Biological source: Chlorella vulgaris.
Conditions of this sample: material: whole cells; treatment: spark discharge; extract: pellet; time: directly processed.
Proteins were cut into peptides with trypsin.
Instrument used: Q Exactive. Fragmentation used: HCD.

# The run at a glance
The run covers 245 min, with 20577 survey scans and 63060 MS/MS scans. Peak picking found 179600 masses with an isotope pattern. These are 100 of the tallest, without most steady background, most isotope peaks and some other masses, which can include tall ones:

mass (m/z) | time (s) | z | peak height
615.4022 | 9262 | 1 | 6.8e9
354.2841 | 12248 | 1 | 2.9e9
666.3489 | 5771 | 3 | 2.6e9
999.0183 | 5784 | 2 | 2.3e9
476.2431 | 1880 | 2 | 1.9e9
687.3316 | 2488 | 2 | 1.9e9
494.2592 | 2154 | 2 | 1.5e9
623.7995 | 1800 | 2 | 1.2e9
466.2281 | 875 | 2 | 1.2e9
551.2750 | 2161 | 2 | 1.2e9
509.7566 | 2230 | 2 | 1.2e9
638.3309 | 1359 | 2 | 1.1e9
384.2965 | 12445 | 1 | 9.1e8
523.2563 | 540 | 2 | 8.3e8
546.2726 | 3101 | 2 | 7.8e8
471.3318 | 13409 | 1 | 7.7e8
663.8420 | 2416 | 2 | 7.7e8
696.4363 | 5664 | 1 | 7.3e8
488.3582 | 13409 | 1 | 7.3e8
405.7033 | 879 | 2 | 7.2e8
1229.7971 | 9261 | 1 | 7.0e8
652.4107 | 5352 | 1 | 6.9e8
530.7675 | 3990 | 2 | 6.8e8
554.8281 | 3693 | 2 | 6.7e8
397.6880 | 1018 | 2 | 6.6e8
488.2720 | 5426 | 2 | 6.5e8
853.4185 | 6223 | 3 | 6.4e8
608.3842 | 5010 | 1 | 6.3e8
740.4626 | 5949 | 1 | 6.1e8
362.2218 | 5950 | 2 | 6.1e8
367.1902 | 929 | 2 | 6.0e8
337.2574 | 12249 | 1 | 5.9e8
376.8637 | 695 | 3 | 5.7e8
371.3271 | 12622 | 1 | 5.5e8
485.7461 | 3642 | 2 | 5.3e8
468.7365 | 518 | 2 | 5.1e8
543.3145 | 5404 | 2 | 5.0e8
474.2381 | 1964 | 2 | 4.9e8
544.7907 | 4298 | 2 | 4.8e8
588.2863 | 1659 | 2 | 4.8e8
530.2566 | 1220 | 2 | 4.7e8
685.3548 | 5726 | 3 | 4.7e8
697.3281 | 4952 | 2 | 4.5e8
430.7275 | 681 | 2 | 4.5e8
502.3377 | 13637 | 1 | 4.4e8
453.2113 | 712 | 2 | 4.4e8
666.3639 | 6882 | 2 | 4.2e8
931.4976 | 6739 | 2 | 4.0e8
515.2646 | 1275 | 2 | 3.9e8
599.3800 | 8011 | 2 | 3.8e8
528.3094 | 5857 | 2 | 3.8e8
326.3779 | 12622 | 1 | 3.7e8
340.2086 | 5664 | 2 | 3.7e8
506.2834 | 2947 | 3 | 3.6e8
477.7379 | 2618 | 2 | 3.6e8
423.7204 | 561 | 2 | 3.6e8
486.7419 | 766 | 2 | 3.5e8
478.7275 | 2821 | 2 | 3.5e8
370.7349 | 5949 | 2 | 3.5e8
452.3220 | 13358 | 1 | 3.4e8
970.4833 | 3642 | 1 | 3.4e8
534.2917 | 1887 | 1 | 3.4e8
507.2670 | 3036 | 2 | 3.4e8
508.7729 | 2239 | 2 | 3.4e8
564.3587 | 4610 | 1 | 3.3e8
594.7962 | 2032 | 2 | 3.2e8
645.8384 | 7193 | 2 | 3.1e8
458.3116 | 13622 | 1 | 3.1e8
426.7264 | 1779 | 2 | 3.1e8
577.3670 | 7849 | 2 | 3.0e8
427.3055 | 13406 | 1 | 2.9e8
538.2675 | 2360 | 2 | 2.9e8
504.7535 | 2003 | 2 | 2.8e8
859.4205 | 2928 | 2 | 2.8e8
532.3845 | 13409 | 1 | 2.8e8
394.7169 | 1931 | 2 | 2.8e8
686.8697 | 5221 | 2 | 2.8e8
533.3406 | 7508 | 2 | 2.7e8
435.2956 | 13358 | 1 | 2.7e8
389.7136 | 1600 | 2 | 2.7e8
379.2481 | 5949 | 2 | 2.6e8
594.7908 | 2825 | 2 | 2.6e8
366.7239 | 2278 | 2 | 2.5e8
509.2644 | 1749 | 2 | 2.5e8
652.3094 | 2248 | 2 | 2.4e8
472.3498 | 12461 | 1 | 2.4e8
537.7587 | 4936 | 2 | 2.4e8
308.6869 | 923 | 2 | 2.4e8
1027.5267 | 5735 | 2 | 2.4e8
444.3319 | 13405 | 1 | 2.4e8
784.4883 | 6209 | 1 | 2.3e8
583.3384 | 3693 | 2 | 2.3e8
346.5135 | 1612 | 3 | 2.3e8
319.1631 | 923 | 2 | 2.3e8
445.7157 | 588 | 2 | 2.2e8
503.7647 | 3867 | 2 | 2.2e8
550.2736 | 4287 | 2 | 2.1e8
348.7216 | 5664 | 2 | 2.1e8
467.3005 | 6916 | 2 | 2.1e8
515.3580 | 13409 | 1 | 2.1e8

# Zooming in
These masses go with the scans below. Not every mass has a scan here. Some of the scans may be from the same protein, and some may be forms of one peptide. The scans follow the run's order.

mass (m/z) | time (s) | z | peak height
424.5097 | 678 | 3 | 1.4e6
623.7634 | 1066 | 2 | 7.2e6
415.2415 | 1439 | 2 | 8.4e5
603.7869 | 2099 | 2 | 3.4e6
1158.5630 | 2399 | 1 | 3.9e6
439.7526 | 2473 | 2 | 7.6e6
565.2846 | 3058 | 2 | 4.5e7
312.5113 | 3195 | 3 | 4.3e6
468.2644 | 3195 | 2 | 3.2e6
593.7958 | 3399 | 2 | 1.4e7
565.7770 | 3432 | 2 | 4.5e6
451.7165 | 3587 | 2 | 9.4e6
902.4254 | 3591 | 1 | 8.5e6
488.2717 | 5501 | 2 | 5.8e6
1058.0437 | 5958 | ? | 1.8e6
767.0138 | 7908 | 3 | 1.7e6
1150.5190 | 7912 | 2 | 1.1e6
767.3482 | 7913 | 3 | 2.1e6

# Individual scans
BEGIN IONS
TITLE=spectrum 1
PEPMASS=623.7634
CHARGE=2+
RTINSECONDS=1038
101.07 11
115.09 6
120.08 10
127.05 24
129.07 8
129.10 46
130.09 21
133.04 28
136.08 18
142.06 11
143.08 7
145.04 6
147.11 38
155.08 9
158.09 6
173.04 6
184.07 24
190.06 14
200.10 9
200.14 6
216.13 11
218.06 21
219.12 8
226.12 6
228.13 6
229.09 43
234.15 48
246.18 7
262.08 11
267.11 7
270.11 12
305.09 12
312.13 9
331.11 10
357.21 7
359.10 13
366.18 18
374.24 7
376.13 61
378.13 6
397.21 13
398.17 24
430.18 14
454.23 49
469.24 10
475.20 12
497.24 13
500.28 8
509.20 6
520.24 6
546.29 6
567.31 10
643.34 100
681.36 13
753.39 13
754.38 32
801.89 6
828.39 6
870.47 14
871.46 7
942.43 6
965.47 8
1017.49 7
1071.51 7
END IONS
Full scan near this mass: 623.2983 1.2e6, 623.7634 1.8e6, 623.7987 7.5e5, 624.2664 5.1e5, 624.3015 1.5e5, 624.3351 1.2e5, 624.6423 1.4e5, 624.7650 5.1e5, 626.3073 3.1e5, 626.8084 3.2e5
Fragment ions:
* 376.13 = internal NM(ox)N
* 454.23 = y4
* 234.15 = y2
* 129.10 = y1-H2O
* 147.11 = y1
* 133.04 = a1
* 218.06 = b2
* 130.09 = y1-NH3
* 136.08 = Imm-Y
* 190.06 = a2
* 397.21 = y3
* 681.36 = y6
* 305.09 = b3
* 216.13 = y2-H2O
* 567.31 = y5
* 965.47 = y9-CH4SO
* 828.39 = y7
* 942.43 = y8
Candidate sequences:
1) C(cam)GSNM(ox)NIGYSK: firm
From: Uncharacterized protein (D9Q98_009279, A0A9D4YWY6)

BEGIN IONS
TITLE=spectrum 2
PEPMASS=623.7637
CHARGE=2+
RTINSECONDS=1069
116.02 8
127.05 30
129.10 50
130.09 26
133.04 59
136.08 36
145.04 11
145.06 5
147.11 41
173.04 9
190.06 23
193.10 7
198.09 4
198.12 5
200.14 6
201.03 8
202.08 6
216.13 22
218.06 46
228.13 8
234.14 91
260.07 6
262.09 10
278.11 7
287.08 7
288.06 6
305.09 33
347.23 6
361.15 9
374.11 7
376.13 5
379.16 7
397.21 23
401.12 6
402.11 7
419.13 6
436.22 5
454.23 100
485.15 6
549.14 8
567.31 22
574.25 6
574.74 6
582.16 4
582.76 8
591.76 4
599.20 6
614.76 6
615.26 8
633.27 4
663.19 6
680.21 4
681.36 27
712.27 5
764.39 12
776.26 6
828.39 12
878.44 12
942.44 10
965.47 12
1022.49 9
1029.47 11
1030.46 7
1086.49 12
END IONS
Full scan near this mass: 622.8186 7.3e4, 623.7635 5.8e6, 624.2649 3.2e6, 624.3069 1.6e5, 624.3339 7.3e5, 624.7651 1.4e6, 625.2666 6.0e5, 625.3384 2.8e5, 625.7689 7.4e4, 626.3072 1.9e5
Same precursor as scan 1. Shared peaks include that scan's y1, y2, y3, y4, y5, y6, y7 and y8.
Fragment ions:
* 454.23 = y4
* 234.14 = y2
* 133.04 = a1
* 129.10 = y1-H2O
* 218.06 = b2
* 147.11 = y1
* 136.08 = Imm-Y
* 305.09 = b3
* 127.05 = internal GS-H2O
* 681.36 = y6
* 130.09 = y1-NH3
* 397.21 = y3
* 190.06 = a2
* 567.31 = y5
* 216.13 = y2-H2O
* 828.39 = y7
* 1086.49 = y10
* 878.44 = y8-CH4SO
* 764.39 = y7-CH4SO
* 965.47 = y9-CH4SO
* 1029.47 = y9
* 262.09 = internal NM(ox)
* 942.44 = y8
* 1022.49 = y10-CH4SO
* 549.14 = b5-NH3
* 615.26 = precursor-H2O²⁺ 13C
* 228.13 = internal NI
* 402.11 = b4-NH3
* 287.08 = b3-H2O
* 614.76 = precursor-H2O²⁺
* 663.19 = b6-NH3
* 202.08 = internal SN
* 776.26 = b7-NH3
* 419.13 = b4
* 200.14 = internal NI-CO
* 401.12 = b4-H2O
* 376.13 = internal NM(ox)N
* 436.22 = y4-H2O
* 145.06 = internal GS
* 680.21 = b6
Candidate sequences:
1) C(cam)GSNM(ox)NIGYSK: firm
From: Uncharacterized protein (D9Q98_009279, A0A9D4YWY6)

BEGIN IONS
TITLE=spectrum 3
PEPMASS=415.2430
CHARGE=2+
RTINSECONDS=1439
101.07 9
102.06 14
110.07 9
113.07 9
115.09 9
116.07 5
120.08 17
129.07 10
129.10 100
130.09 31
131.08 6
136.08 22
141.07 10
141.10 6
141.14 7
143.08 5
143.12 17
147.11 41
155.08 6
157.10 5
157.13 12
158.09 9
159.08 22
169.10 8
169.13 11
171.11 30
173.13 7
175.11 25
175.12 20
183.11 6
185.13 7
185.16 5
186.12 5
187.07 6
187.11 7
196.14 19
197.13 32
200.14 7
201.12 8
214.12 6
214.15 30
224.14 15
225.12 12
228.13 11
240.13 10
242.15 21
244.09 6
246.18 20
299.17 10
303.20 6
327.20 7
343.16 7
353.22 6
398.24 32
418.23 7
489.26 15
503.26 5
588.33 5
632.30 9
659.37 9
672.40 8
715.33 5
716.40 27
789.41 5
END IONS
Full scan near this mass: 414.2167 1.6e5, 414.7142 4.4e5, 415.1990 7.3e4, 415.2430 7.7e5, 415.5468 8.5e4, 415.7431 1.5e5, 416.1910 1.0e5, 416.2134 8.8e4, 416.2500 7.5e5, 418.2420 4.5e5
Fragment ions:
* 129.10 = y1-H2O
* 147.11 = y1
* 130.09 = y1-NH3
* 171.11 = b2
* 214.15 = a3
* 716.40 = y8
* 242.15 = b3
* 246.18 = y2
* 143.12 = a2
* 224.14 = b3-H2O
* 489.26 = y5
* 228.13 = internal GAV
* 299.17 = internal GAVA
* 659.37 = y7
* 418.23 = y4
* 343.16 = internal VAGD
* 244.09 = internal AGD
* 588.33 = y6
Candidate sequences:
1) IGAVAGDVK: firm
From: Uncharacterized protein (D9Q98_009279, A0A9D4YWY6)

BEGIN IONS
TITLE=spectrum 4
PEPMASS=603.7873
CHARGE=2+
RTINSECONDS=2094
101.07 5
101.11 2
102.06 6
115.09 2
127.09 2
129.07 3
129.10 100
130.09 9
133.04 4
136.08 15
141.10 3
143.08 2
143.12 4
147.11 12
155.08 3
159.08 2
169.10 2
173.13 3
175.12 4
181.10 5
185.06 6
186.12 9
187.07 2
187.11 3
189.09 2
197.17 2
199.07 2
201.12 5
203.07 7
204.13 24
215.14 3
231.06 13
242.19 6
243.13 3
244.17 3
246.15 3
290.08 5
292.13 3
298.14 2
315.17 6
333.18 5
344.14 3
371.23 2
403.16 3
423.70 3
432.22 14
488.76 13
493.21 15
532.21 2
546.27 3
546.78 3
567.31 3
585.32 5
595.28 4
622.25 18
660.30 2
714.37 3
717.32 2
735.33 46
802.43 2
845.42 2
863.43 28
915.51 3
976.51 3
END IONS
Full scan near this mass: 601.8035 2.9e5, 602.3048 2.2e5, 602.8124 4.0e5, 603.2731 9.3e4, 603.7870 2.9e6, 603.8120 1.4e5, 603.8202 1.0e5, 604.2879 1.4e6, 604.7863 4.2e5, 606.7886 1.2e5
Fragment ions:
* 129.10 = y1-H2O
* 735.33 = y6
* 863.43 = y7
* 204.13 = y2
* 622.25 = y5
* 493.21 = y4
* 432.22 = y7²⁺
* 488.76 = y8²⁺
* 231.06 = b2
* 147.11 = y1
* 130.09 = y1-NH3
* 186.12 = y2-H2O
* 203.07 = a2
* 315.17 = y3-H2O
* 102.06 = Imm-E
* 242.19 = internal IK
* 333.18 = y3
* 290.08 = internal EC(cam)
* 585.32 = b5
* 595.28 = precursor-NH3²⁺
* 133.04 = Imm-C(cam)
* 976.51 = y8
* 423.70 = y7-NH3²⁺
* 403.16 = internal LEC(cam)
* 344.14 = b3
* 546.78 = y9²⁺ 13C
* 243.13 = internal LE
* 546.27 = y9²⁺
* 714.37 = b6
* 567.31 = b5-H2O
* 187.11 = y2-NH3
* 215.14 = internal LE-CO
* 159.08 = internal EG-CO
* 717.32 = y6-H2O
* 187.07 = internal EG
* 371.23 = internal KLE
* 845.42 = y7-H2O
* 101.11 = Imm-K
* 532.21 = internal LEC(cam)E
Candidate sequences:
1) DDIKLEC(cam)EGK: firm
From: Uncharacterized protein (D9Q98_009279, A0A9D4YWY6)

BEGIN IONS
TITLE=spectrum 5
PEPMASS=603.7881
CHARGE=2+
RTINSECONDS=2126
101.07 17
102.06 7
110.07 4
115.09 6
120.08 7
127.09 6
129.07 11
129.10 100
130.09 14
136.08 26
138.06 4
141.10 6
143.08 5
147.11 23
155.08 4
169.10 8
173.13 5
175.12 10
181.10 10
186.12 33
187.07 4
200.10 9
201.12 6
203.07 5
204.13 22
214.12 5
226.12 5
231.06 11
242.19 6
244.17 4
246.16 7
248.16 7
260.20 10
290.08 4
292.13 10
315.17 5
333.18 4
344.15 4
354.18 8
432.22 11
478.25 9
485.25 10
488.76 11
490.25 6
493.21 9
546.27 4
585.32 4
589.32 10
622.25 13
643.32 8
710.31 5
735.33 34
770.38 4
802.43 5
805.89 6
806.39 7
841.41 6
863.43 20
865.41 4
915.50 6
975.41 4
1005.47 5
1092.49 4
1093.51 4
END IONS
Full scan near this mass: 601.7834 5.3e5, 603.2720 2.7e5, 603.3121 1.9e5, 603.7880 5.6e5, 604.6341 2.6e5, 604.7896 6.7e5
The same precursor as scan 4. The peaks in common include scan 4's y3, y4, y5, y6, y7, y7²⁺, y8²⁺ and y9²⁺.
Fragment ions:
* 129.10 = y1-H2O
* 735.33 = y6
* 186.12 = y2-H2O
* 147.11 = y1
* 204.13 = y2
* 863.43 = y7
* 130.09 = y1-NH3
* 622.25 = y5
* 432.22 = y7²⁺
* 231.06 = b2
* 488.76 = y8²⁺
* 493.21 = y4
* 102.06 = Imm-E
* 203.07 = a2
* 315.17 = y3-H2O
* 344.15 = b3
* 546.27 = y9²⁺
* 585.32 = b5
* 333.18 = y3
Candidate sequences:
1) DDIKLEC(cam)EGK: firm
From: Uncharacterized protein (D9Q98_009279, A0A9D4YWY6)

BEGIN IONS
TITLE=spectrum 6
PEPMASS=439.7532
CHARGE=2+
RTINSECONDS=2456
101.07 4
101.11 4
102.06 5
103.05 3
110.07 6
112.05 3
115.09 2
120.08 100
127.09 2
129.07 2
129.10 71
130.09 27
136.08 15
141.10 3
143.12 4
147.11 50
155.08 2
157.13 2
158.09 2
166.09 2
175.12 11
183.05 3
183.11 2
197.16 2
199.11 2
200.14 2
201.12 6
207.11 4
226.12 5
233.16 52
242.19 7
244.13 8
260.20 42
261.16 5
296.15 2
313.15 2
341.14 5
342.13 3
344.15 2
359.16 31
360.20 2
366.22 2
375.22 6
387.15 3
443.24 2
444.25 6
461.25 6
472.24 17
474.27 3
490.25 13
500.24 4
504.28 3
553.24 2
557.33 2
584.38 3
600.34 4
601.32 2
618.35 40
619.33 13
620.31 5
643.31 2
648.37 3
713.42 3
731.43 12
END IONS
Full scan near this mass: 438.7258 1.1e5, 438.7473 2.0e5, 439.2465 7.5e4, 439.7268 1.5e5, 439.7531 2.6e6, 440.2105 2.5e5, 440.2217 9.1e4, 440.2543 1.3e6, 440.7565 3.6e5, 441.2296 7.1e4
Fragment ions:
* 120.08 = Imm-F
* 129.10 = y1-H2O
* 233.16 = a2
* 147.11 = y1
* 260.20 = y2
* 618.35 = y5
* 359.16 = internal KDD
* 130.09 = y1-NH3
* 472.24 = y4-H2O
* 490.25 = y4
* 731.43 = y6
* 244.13 = b4-NH3²⁺
* 242.19 = y2-H2O
* 375.22 = y3
* 261.16 = b2
* 600.34 = y5-H2O
* 101.11 = Imm-K
* 504.28 = b4
* 713.42 = y6-H2O
* 344.15 = internal DDI
* 601.32 = y5-NH3
* 366.22 = y6²⁺
Candidate sequences:
1) FIKDDIK: firm
From: Uncharacterized protein (D9Q98_009279, A0A9D4YWY6)

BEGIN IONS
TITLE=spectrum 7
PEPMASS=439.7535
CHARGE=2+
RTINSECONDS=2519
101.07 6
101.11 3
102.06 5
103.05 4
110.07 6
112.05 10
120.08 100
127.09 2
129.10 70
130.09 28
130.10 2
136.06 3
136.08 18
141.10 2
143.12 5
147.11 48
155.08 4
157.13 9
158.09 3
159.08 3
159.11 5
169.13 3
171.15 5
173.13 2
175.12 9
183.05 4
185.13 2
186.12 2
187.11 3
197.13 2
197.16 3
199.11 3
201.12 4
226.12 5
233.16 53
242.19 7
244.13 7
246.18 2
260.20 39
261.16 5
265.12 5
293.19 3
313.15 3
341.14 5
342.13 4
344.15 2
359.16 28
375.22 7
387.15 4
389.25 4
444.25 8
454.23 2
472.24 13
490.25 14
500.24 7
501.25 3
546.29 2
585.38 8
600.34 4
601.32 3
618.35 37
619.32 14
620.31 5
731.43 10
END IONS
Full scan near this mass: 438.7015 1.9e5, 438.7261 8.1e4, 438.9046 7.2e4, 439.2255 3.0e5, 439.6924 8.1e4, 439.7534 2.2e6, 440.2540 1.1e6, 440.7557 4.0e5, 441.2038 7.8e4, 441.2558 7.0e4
Same precursor as scan 6. The peaks in common include that scan's b2, y1, y2, y3, y4, y5 and y6.
Fragment ions:
* 120.08 = Imm-F
* 129.10 = y1-H2O
* 233.16 = a2
* 147.11 = y1
* 260.20 = y2
* 618.35 = y5
* 130.09 = y1-NH3
* 359.16 = internal KDD
* 490.25 = y4
* 472.24 = y4-H2O
* 731.43 = y6
* 242.19 = y2-H2O
* 244.13 = b4-NH3²⁺
* 375.22 = y3
* 261.16 = b2
* 389.25 = b3
* 600.34 = y5-H2O
* 101.11 = Imm-K
* 601.32 = y5-NH3
* 344.15 = internal DDI
Candidate sequences:
1) FIKDDIK: firm
From: Uncharacterized protein (D9Q98_009279, A0A9D4YWY6)

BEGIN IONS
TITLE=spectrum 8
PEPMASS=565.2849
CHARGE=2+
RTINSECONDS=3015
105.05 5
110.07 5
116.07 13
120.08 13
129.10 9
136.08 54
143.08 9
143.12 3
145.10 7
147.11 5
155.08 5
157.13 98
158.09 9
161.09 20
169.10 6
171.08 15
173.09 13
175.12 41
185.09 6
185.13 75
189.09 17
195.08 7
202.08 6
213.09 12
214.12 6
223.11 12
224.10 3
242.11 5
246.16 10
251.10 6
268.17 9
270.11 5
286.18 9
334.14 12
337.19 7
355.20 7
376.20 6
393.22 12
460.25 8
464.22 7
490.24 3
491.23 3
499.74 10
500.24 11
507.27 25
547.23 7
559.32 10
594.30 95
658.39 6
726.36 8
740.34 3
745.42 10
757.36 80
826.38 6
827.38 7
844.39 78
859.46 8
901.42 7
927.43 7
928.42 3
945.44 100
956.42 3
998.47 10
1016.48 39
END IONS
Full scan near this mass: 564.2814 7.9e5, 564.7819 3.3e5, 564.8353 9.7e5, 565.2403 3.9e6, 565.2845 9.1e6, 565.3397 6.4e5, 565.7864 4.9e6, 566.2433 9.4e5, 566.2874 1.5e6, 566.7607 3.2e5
Fragment ions:
* 945.44 = y8
* 157.13 = a2
* 594.30 = y5
* 757.36 = y6
* 844.39 = y7
* 185.13 = b2
* 136.08 = Imm-Y
* 175.12 = y1
* 1016.48 = y9
* 507.27 = y4
* 161.09 = internal TS-CO
* 189.09 = internal TS
* 171.08 = internal TS-H2O
* 120.08 = Imm-F
* 173.09 = internal AT
* 393.22 = y3
* 223.11 = internal SY-CO
* 500.24 = y9-H2O²⁺ 13C
* 998.47 = y9-H2O
* 499.74 = y9-H2O²⁺
* 246.16 = y2
* 158.09 = y1-NH3
* 268.17 = b3-H2O
* 286.18 = b3
* 464.22 = y8-H2O²⁺
* 355.20 = b4-H2O
* 927.43 = y8-H2O
* 145.10 = internal AT-CO
* 251.10 = internal SY
* 376.20 = y3-NH3
* 202.08 = internal SN
* 826.38 = y7-H2O
* 155.08 = internal AT-H2O
* 490.24 = y4-NH3
* 928.42 = y8-NH3
* 740.34 = y6-NH3
Candidate sequences:
1) LATSYSNFAR: firm
From: Uncharacterized protein (D9Q98_009279, A0A9D4YWY6)

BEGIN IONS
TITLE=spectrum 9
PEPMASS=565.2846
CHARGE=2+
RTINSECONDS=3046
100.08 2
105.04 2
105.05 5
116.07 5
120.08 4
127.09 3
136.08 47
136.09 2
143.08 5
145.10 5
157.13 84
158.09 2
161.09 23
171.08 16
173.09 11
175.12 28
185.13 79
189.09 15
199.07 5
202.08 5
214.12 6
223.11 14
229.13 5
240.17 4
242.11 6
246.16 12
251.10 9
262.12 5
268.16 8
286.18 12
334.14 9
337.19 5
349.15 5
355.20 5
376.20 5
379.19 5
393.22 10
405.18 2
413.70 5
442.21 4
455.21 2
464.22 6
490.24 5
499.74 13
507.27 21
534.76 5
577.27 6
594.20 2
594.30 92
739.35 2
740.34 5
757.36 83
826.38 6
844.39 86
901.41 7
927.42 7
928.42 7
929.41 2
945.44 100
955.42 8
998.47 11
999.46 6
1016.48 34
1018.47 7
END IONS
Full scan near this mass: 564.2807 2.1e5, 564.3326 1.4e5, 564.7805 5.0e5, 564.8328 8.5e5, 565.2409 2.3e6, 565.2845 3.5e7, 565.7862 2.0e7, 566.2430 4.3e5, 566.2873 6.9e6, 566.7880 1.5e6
The same precursor as scan 8. The peaks in common include that scan's y2, y3, y4, y5, y6, y7, y8 and y9.
Fragment ions:
* 945.44 = y8
* 594.30 = y5
* 844.39 = y7
* 157.13 = a2
* 757.36 = y6
* 185.13 = b2
* 136.08 = Imm-Y
* 1016.48 = y9
* 175.12 = y1
* 161.09 = internal TS-CO
* 507.27 = y4
* 171.08 = internal TS-H2O
* 189.09 = internal TS
* 223.11 = internal SY-CO
* 499.74 = y9-H2O²⁺
* 246.16 = y2
* 286.18 = b3
* 998.47 = y9-H2O
* 173.09 = internal AT
* 393.22 = y3
* 251.10 = internal SY
* 268.16 = b3-H2O
* 928.42 = y8-NH3
* 826.38 = y7-H2O
* 464.22 = y8-H2O²⁺
* 577.27 = y5-NH3
* 376.20 = y3-NH3
* 355.20 = b4-H2O
* 262.12 = internal NF
* 413.70 = y7-H2O²⁺
* 490.24 = y4-NH3
* 349.15 = internal SNF
* 229.13 = y2-NH3
* 379.19 = y6²⁺
* 202.08 = internal SN
* 740.34 = y6-NH3
* 145.10 = internal AT-CO
* 120.08 = Imm-F
* 739.35 = y6-H2O
* 158.09 = y1-NH3
Candidate sequences:
1) LATSYSNFAR: firm
From: Uncharacterized protein (D9Q98_009279, A0A9D4YWY6)

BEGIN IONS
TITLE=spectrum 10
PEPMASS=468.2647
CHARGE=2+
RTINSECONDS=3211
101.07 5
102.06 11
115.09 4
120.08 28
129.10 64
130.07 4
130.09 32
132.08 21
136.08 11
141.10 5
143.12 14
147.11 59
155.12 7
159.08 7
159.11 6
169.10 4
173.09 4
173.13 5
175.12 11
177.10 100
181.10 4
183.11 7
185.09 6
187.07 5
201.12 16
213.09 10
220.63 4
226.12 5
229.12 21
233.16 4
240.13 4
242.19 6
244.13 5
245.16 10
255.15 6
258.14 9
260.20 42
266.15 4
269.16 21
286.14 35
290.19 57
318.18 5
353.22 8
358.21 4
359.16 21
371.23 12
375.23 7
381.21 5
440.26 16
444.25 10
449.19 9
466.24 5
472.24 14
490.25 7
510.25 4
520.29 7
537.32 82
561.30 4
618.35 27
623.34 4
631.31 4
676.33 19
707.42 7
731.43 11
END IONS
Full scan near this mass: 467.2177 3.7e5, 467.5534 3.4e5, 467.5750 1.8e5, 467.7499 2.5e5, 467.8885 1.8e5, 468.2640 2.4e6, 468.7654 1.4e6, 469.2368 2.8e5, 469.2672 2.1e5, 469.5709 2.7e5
Against scan 7, this peptide measures about 57.02 Da heavier. Recurring here: scan 7's y1, y2, y3, y4, y5 and y6. Moved by the same mass: scan 7's b2 to 318.18.
Fragment ions:
* 177.10 = a1
* 129.10 = y1-H2O
* 147.11 = y1
* 290.19 = a2
* 260.20 = y2
* 130.09 = y1-NH3
* 120.08 = Imm-F
* 618.35 = y5
* 359.16 = internal KDD
* 229.12 = internal DI
* 676.33 = b5
* 201.12 = internal DI-CO
* 472.24 = y4-H2O
* 731.43 = y6
* 490.25 = y4
* 375.23 = y3
* 242.19 = y2-H2O
* 318.18 = b2
* 244.13 = internal KD
* 561.30 = b4
Candidate sequences:
1) (cam)-FIKDDIK: good
From: Uncharacterized protein (D9Q98_009279, A0A9D4YWY6)

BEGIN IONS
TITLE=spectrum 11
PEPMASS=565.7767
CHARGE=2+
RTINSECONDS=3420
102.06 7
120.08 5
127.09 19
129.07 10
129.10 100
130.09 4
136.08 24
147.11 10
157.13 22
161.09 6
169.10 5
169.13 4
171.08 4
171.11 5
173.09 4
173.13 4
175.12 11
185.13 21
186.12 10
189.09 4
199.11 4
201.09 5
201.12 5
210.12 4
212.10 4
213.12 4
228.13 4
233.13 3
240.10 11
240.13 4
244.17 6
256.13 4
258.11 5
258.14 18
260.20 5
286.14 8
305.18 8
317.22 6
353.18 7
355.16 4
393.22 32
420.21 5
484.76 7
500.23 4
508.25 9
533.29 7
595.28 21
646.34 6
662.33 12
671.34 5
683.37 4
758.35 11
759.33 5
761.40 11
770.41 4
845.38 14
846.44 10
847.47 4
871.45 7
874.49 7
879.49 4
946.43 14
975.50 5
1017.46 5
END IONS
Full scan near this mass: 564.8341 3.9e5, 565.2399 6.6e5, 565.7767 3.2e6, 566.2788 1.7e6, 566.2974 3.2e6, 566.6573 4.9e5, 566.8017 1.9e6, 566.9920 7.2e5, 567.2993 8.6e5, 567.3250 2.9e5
Relative to scan 8, this peptide measures about 0.98 Da heavier. Shared peaks include scan 8's b2, y1 and y3. Moved by the same mass: that scan's y4 to 508.25, y5 to 595.28, y6 to 758.35, y7 to 845.38, y8 to 946.43.
Fragment ions:
* 393.22 = y3
* 136.08 = Imm-Y
* 157.13 = a2
* 595.28 = y5
* 185.13 = b2
* 946.43 = y8
* 845.38 = y7
* 758.35 = y6
* 175.12 = y1
* 508.25 = y4
* 1017.46 = y9
* 120.08 = Imm-F
* 500.23 = y9-H2O²⁺
Candidate sequences:
1) LATSYSN(deam)FAR: firm
From: Uncharacterized protein (D9Q98_009279, A0A9D4YWY6)

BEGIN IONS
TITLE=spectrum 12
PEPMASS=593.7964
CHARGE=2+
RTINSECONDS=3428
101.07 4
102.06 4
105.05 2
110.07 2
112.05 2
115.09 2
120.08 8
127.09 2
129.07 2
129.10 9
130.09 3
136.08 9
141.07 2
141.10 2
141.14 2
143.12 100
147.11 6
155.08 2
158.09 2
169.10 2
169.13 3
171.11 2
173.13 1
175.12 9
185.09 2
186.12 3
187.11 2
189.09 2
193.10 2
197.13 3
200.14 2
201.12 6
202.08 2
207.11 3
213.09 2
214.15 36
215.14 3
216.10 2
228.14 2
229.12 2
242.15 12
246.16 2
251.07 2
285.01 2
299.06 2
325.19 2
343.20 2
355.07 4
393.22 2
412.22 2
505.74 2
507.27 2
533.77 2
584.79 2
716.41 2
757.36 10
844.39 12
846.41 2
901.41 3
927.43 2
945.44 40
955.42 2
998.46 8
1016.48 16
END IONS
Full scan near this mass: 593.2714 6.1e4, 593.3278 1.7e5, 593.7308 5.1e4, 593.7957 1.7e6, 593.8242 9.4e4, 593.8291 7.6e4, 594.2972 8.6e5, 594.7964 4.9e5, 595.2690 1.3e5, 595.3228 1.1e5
Against scan 8, this peptide measures about 57.02 Da heavier. Shared peaks include scan 8's y1, y2, y3, y4, y6, y7, y8 and y9. Moved by the same mass: that scan's b2 to 242.15, b3 to 343.20.
Fragment ions:
* 143.12 = a1
* 945.44 = y8
* 214.15 = a2
* 1016.48 = y9
* 844.39 = y7
* 242.15 = b2
* 757.36 = y6
* 175.12 = y1
* 136.08 = Imm-Y
* 120.08 = Imm-F
* 998.46 = y9-H2O
* 927.43 = y8-H2O
* 158.09 = y1-NH3
* 202.08 = internal SN
* 343.20 = b3
* 412.22 = b4-H2O
* 393.22 = y3
* 584.79 = precursor-H2O²⁺
* 507.27 = y4
* 246.16 = y2
* 171.11 = b1
* 325.19 = b3-H2O
* 189.09 = internal TS
Candidate sequences:
1) (cam)-LATSYSNFAR: good
From: Uncharacterized protein (D9Q98_009279, A0A9D4YWY6)

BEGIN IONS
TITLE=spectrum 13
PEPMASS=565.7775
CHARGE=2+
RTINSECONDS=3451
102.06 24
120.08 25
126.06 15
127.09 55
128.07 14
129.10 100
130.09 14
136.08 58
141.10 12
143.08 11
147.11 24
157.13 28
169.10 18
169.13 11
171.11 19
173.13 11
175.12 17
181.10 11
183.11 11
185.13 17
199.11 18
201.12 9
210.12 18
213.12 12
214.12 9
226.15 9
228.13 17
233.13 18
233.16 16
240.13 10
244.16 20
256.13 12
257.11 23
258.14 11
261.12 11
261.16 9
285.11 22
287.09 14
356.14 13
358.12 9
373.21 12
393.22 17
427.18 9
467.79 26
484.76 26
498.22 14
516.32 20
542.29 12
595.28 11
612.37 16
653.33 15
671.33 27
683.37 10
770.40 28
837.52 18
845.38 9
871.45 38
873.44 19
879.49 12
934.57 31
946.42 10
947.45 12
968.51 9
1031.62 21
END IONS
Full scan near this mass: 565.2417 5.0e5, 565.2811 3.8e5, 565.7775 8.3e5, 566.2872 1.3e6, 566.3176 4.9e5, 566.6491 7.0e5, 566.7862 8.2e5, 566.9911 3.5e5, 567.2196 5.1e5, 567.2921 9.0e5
Same precursor as scan 11. Shared peaks include scan 11's b2, y1, y3, y5, y7 and y8.
Fragment ions:
* 136.08 = Imm-Y
* 157.13 = a2
* 120.08 = Imm-F
* 185.13 = b2
* 393.22 = y3
* 175.12 = y1
* 373.21 = b4
* 595.28 = y5
* 946.42 = y8
* 845.38 = y7
Candidate sequences:
1) LATSYSN(deam)FAR: good
From: Uncharacterized protein (D9Q98_009279, A0A9D4YWY6)

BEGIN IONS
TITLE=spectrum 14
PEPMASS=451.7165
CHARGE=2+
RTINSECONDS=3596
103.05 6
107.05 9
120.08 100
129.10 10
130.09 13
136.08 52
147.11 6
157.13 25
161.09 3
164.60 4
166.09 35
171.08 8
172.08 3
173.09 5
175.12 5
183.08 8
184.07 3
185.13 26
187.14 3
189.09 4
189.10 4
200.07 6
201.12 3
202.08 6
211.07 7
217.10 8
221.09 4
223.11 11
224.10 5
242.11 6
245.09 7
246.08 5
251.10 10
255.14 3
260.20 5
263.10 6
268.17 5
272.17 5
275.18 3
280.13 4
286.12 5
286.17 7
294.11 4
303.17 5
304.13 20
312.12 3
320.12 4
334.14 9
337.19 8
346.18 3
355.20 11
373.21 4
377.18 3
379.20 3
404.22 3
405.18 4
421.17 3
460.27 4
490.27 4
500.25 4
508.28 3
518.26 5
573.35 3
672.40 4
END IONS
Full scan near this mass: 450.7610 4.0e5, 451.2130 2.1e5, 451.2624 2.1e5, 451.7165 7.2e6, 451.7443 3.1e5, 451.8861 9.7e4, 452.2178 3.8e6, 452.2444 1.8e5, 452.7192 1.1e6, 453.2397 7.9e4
Compared with scan 9, this peptide measures about 227.14 Da lighter. The peaks in common include that scan's b2 and b3. Shifted by that mass: scan 9's y3 to 166.09 (y1 here), y4 to 280.13 (y2 here).
Fragment ions:
* 120.08 = Imm-F
* 136.08 = Imm-Y
* 166.09 = y1
* 185.13 = b2
* 157.13 = a2
* 355.20 = b4-H2O
* 223.11 = internal SY-CO
* 251.10 = internal SY
* 171.08 = internal TS-H2O
* 286.17 = b3
* 202.08 = internal SN
* 263.10 = y2-NH3
* 173.09 = internal AT
* 518.26 = b5-H2O
* 268.17 = b3-H2O
* 373.21 = b4
* 189.09 = internal TS
* 280.13 = y2
* 184.07 = internal SN-H2O
* 161.09 = internal TS-CO
Candidate sequences:
1) LATSYSNF: good
From: Uncharacterized protein (D9Q98_009279, A0A9D4YWY6)

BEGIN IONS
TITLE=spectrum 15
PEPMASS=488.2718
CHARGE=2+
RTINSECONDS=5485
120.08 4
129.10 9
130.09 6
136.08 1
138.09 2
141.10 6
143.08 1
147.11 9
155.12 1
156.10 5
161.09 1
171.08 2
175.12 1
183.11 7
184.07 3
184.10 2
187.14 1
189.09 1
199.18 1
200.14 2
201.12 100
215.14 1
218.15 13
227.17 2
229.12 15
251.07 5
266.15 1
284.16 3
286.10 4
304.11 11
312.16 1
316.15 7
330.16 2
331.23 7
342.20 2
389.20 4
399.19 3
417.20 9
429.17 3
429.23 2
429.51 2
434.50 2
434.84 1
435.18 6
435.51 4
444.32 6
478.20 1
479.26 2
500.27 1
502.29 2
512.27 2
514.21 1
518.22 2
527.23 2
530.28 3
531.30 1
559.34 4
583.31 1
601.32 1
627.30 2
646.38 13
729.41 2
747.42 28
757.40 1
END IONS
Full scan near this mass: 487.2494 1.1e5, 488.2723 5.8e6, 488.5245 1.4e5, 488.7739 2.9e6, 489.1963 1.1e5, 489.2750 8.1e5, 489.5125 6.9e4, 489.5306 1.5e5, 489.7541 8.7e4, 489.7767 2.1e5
Fragment ions:
* 201.12 = a2
* 747.42 = y7
* 229.12 = b2
* 218.15 = y2
* 646.38 = y6
* 304.11 = internal TSD
* 147.11 = y1
* 129.10 = y1-H2O
* 417.20 = b4
* 316.15 = internal SDL
* 331.23 = y3
* 444.32 = y4
* 130.09 = y1-NH3
* 389.20 = a4
* 559.34 = y5
* 286.10 = internal TSD-H2O
* 399.19 = b4-H2O
* 479.26 = precursor-H2O²⁺
* 729.41 = y7-H2O
* 200.14 = y2-H2O
* 342.20 = internal DLL
* 429.23 = internal SDLL
* 227.17 = internal LL
* 171.08 = internal TS-H2O
* 330.16 = b3
* 627.30 = b6-H2O
* 215.14 = internal LT
* 514.21 = b5-H2O
* 161.09 = internal TS-CO
* 189.09 = internal TS
* 199.18 = internal LL-CO
* 187.14 = internal LT-CO
* 312.16 = b3-H2O
Candidate sequences:
1) DLTSDLLAK: firm
From: Uncharacterized protein (D9Q98_009279, A0A9D4YWY6)

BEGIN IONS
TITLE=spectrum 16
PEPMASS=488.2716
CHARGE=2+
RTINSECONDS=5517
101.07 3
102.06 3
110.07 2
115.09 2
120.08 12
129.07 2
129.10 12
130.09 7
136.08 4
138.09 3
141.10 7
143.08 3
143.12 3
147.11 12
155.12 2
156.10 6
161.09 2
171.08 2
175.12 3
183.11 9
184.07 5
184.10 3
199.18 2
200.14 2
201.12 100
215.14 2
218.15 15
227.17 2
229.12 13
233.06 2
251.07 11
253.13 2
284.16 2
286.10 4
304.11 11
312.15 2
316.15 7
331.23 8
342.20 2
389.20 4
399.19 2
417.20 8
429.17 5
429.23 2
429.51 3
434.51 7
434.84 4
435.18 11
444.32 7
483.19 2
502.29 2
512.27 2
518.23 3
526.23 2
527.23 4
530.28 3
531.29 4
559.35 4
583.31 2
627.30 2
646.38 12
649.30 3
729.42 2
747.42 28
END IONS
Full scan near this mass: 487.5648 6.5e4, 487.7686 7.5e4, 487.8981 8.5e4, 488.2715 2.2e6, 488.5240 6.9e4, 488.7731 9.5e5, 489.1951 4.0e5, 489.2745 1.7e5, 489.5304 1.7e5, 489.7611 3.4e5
Same precursor as scan 15. Shared peaks include scan 15's b4, y1, y2, y3, y4, y5, y6 and y7.
Fragment ions:
* 201.12 = a2
* 747.42 = y7
* 218.15 = y2
* 229.12 = b2
* 129.10 = y1-H2O
* 646.38 = y6
* 147.11 = y1
* 304.11 = internal TSD
* 417.20 = b4
* 331.23 = y3
* 130.09 = y1-NH3
* 316.15 = internal SDL
* 444.32 = y4
* 286.10 = internal TSD-H2O
* 389.20 = a4
* 559.35 = y5
* 199.18 = internal LL-CO
* 399.19 = b4-H2O
* 429.23 = internal SDLL
* 200.14 = y2-H2O
* 312.15 = b3-H2O
* 227.17 = internal LL
* 342.20 = internal DLL
* 627.30 = b6-H2O
* 215.14 = internal LT
Candidate sequences:
1) DLTSDLLAK: firm
From: Uncharacterized protein (D9Q98_009279, A0A9D4YWY6)

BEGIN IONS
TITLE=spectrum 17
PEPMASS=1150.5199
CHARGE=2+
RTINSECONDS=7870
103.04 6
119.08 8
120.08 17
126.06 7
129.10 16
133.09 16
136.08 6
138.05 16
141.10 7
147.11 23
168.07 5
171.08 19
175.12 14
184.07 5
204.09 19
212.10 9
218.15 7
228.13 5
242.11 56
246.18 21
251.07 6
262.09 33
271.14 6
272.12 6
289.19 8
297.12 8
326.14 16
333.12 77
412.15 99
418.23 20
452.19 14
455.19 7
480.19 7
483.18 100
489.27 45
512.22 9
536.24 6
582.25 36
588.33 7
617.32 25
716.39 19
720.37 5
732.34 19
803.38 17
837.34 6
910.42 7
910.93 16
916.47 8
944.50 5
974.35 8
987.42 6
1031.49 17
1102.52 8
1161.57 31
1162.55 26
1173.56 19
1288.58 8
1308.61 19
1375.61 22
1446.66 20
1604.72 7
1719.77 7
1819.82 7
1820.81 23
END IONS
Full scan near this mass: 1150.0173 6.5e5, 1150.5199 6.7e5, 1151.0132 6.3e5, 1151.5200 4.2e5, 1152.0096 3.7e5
Fragment ions:
* 333.12 = b3
* 489.27 = y5
* 262.09 = b2
* 1161.57 = y12
* 147.11 = y1
* 246.18 = y2
* 418.23 = y4
* 1308.61 = y13
* 716.39 = y8
* 120.08 = Imm-F
* 129.10 = y1-H2O
* 326.14 = internal PNN
* 910.93 = y17²⁺ 13C
* 452.19 = a4
* 512.22 = internal PNNW
* 588.33 = y6
* 1819.82 = y17
* 480.19 = b4
* 910.42 = y17²⁺
* 272.12 = internal GDV
* 228.13 = internal GAV
* 944.50 = y10
Candidate sequences:
1) TC(cam)AFPNNWFGC(cam)DIGAVAGDVK selected as M+1: good
From: Uncharacterized protein (D9Q98_009279, A0A9D4YWY6)

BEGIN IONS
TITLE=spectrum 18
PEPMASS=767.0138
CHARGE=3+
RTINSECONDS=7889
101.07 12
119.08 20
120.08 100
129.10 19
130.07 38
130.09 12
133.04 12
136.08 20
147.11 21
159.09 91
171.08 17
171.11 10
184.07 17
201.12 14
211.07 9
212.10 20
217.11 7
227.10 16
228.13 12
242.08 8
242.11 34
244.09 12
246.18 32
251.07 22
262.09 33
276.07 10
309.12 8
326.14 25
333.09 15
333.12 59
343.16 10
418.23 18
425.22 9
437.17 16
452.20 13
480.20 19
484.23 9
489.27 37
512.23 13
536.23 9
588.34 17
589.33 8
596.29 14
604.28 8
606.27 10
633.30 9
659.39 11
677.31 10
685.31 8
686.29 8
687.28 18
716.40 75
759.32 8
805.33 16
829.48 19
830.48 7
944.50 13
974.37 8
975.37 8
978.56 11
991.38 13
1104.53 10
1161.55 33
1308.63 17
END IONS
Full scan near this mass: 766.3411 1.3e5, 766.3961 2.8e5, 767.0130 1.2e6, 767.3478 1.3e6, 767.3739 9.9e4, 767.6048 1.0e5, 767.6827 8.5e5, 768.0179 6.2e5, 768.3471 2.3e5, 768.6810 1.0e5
Against scan 3, this peptide measures about 1469.55 Da heavier. Recurring here: that scan's y1, y2, y4, y5, y6 and y8.
Fragment ions:
* 120.08 = Imm-F
* 159.09 = Imm-W
* 716.40 = y8
* 333.12 = b3
* 489.27 = y5
* 1161.55 = y12
* 262.09 = b2
* 246.18 = y2
* 147.11 = y1
* 212.10 = internal PN
* 129.10 = y1-H2O
* 829.48 = y9
* 418.23 = y4
* 1308.63 = y13
* 588.34 = y6
* 805.33 = b7
* 333.09 = internal GC(cam)D
* 944.50 = y10
* 512.23 = internal PNNW
* 133.04 = Imm-C(cam)
* 228.13 = internal GAV
* 244.09 = internal AGD
* 130.09 = y1-NH3
* 171.11 = internal IG
* 276.07 = internal C(cam)D
* 1104.53 = y11
Candidate sequences:
1) TC(cam)AFPNNWFGC(cam)DIGAVAGDVK: firm
From: Uncharacterized protein (D9Q98_009279, A0A9D4YWY6)

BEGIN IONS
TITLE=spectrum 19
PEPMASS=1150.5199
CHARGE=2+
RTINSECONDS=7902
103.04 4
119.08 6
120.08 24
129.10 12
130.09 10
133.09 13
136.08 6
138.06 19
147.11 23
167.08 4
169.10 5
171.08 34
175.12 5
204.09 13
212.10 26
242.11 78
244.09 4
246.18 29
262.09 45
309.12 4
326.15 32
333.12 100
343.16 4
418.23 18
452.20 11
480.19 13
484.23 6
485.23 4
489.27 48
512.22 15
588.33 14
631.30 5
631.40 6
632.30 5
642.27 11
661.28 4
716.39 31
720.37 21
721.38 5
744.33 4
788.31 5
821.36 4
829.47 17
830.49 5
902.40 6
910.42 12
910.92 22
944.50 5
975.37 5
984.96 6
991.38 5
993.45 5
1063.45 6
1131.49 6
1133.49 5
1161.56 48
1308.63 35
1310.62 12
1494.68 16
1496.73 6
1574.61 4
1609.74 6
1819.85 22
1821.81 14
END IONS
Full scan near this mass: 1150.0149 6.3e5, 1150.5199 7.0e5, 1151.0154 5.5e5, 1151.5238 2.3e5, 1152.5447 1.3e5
Fragment ions:
* 333.12 = b3
* 1161.56 = y12
* 489.27 = y5
* 262.09 = b2
* 1308.63 = y13
* 326.15 = internal PNN
* 716.39 = y8
* 246.18 = y2
* 212.10 = internal PN
* 120.08 = Imm-F
* 147.11 = y1
* 910.92 = y17²⁺ 13C
* 1819.85 = y17
* 418.23 = y4
* 829.47 = y9
* 512.22 = internal PNNW
* 588.33 = y6
* 480.19 = b4
* 129.10 = y1-H2O
* 910.42 = y17²⁺
* 452.20 = a4
* 130.09 = y1-NH3
* 944.50 = y10
* 788.31 = b7-NH3
* 244.09 = internal AGD
* 343.16 = internal VAGD
Candidate sequences:
1) TC(cam)AFPNNWFGC(cam)DIGAVAGDVK selected as M+1: good
2) TC(cam)AFPNN(deam)WFGC(cam)DIGAVAGDVK: speculative
From: Uncharacterized protein (D9Q98_009279, A0A9D4YWY6)

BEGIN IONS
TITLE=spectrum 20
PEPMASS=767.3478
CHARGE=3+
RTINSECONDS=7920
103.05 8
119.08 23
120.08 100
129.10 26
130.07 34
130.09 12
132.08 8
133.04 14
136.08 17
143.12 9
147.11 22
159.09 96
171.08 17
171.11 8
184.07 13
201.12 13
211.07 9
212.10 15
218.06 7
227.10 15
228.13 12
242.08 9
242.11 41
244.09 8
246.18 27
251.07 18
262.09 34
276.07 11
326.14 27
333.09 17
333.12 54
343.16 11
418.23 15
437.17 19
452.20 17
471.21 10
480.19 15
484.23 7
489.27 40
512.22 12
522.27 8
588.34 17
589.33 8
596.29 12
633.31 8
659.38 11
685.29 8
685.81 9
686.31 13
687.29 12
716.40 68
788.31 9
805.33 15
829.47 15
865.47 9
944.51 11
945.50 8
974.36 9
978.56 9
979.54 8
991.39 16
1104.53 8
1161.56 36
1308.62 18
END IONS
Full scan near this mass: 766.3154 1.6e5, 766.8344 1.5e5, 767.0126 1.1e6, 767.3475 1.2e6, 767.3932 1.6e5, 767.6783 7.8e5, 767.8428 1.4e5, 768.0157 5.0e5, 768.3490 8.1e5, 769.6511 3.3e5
Fragment ions:
* 120.08 = Imm-F
* 159.09 = Imm-W
* 716.40 = y8
* 333.12 = b3
* 489.27 = y5
* 1161.56 = y12
* 262.09 = b2
* 246.18 = y2
* 129.10 = y1-H2O
* 147.11 = y1
* 1308.62 = y13
* 333.09 = internal GC(cam)D
* 588.34 = y6
* 452.20 = a4
* 991.39 = b8
* 480.19 = b4
* 212.10 = internal PN
* 805.33 = b7
* 829.47 = y9
* 418.23 = y4
* 133.04 = Imm-C(cam)
* 512.22 = internal PNNW
* 228.13 = internal GAV
* 130.09 = y1-NH3
* 659.38 = y7
* 944.51 = y10
* 276.07 = internal C(cam)D
* 343.16 = internal VAGD
* 788.31 = b7-NH3
* 143.12 = internal IG-CO
* 171.11 = internal IG
* 244.09 = internal AGD
* 1104.53 = y11
* 218.06 = internal GC(cam)
Candidate sequences:
1) TC(cam)AFPNNWFGC(cam)DIGAVAGDVK selected as M+1: firm
From: Uncharacterized protein (D9Q98_009279, A0A9D4YWY6)

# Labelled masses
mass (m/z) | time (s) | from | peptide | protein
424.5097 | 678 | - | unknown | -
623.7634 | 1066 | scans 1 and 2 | C(cam)GSNM(ox)NIGYSK | Uncharacterized protein (A0A9D4YWY6)
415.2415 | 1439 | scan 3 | IGAVAGDVK | Uncharacterized protein (A0A9D4YWY6)
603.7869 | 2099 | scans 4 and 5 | DDIKLEC(cam)EGK | Uncharacterized protein (A0A9D4YWY6)
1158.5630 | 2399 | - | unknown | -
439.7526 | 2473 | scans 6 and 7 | FIKDDIK | Uncharacterized protein (A0A9D4YWY6)
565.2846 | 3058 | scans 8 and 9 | LATSYSNFAR | Uncharacterized protein (A0A9D4YWY6)
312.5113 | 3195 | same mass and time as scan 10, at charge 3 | (cam)-FIKDDIK | Uncharacterized protein (A0A9D4YWY6)
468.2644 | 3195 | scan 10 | (cam)-FIKDDIK | Uncharacterized protein (A0A9D4YWY6)
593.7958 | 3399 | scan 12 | (cam)-LATSYSNFAR | Uncharacterized protein (A0A9D4YWY6)
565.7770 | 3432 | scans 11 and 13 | LATSYSN(deam)FAR | Uncharacterized protein (A0A9D4YWY6)
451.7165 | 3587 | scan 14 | LATSYSNF | Uncharacterized protein (A0A9D4YWY6)
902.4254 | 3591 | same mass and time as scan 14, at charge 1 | LATSYSNF | Uncharacterized protein (A0A9D4YWY6)
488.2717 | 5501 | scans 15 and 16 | DLTSDLLAK | Uncharacterized protein (A0A9D4YWY6)
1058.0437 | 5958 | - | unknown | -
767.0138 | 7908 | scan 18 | TC(cam)AFPNNWFGC(cam)DIGAVAGDVK | Uncharacterized protein (A0A9D4YWY6)
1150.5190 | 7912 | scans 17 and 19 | TC(cam)AFPNNWFGC(cam)DIGAVAGDVK selected as M+1 | Uncharacterized protein (A0A9D4YWY6)
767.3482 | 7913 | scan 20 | TC(cam)AFPNNWFGC(cam)DIGAVAGDVK selected as M+1 | Uncharacterized protein (A0A9D4YWY6)

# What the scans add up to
- Scans 1, 2, 3, 4, 5, 6, 7, 8, 9, 10, 11, 12, 13, 14, 15, 16, 17, 18, 19 and 20: 8 peptides of Uncharacterized protein (D9Q98_009279, A0A9D4YWY6). These scans cover residues 59-67, 80-89, 97-130 and 135-145 of its 149 residues.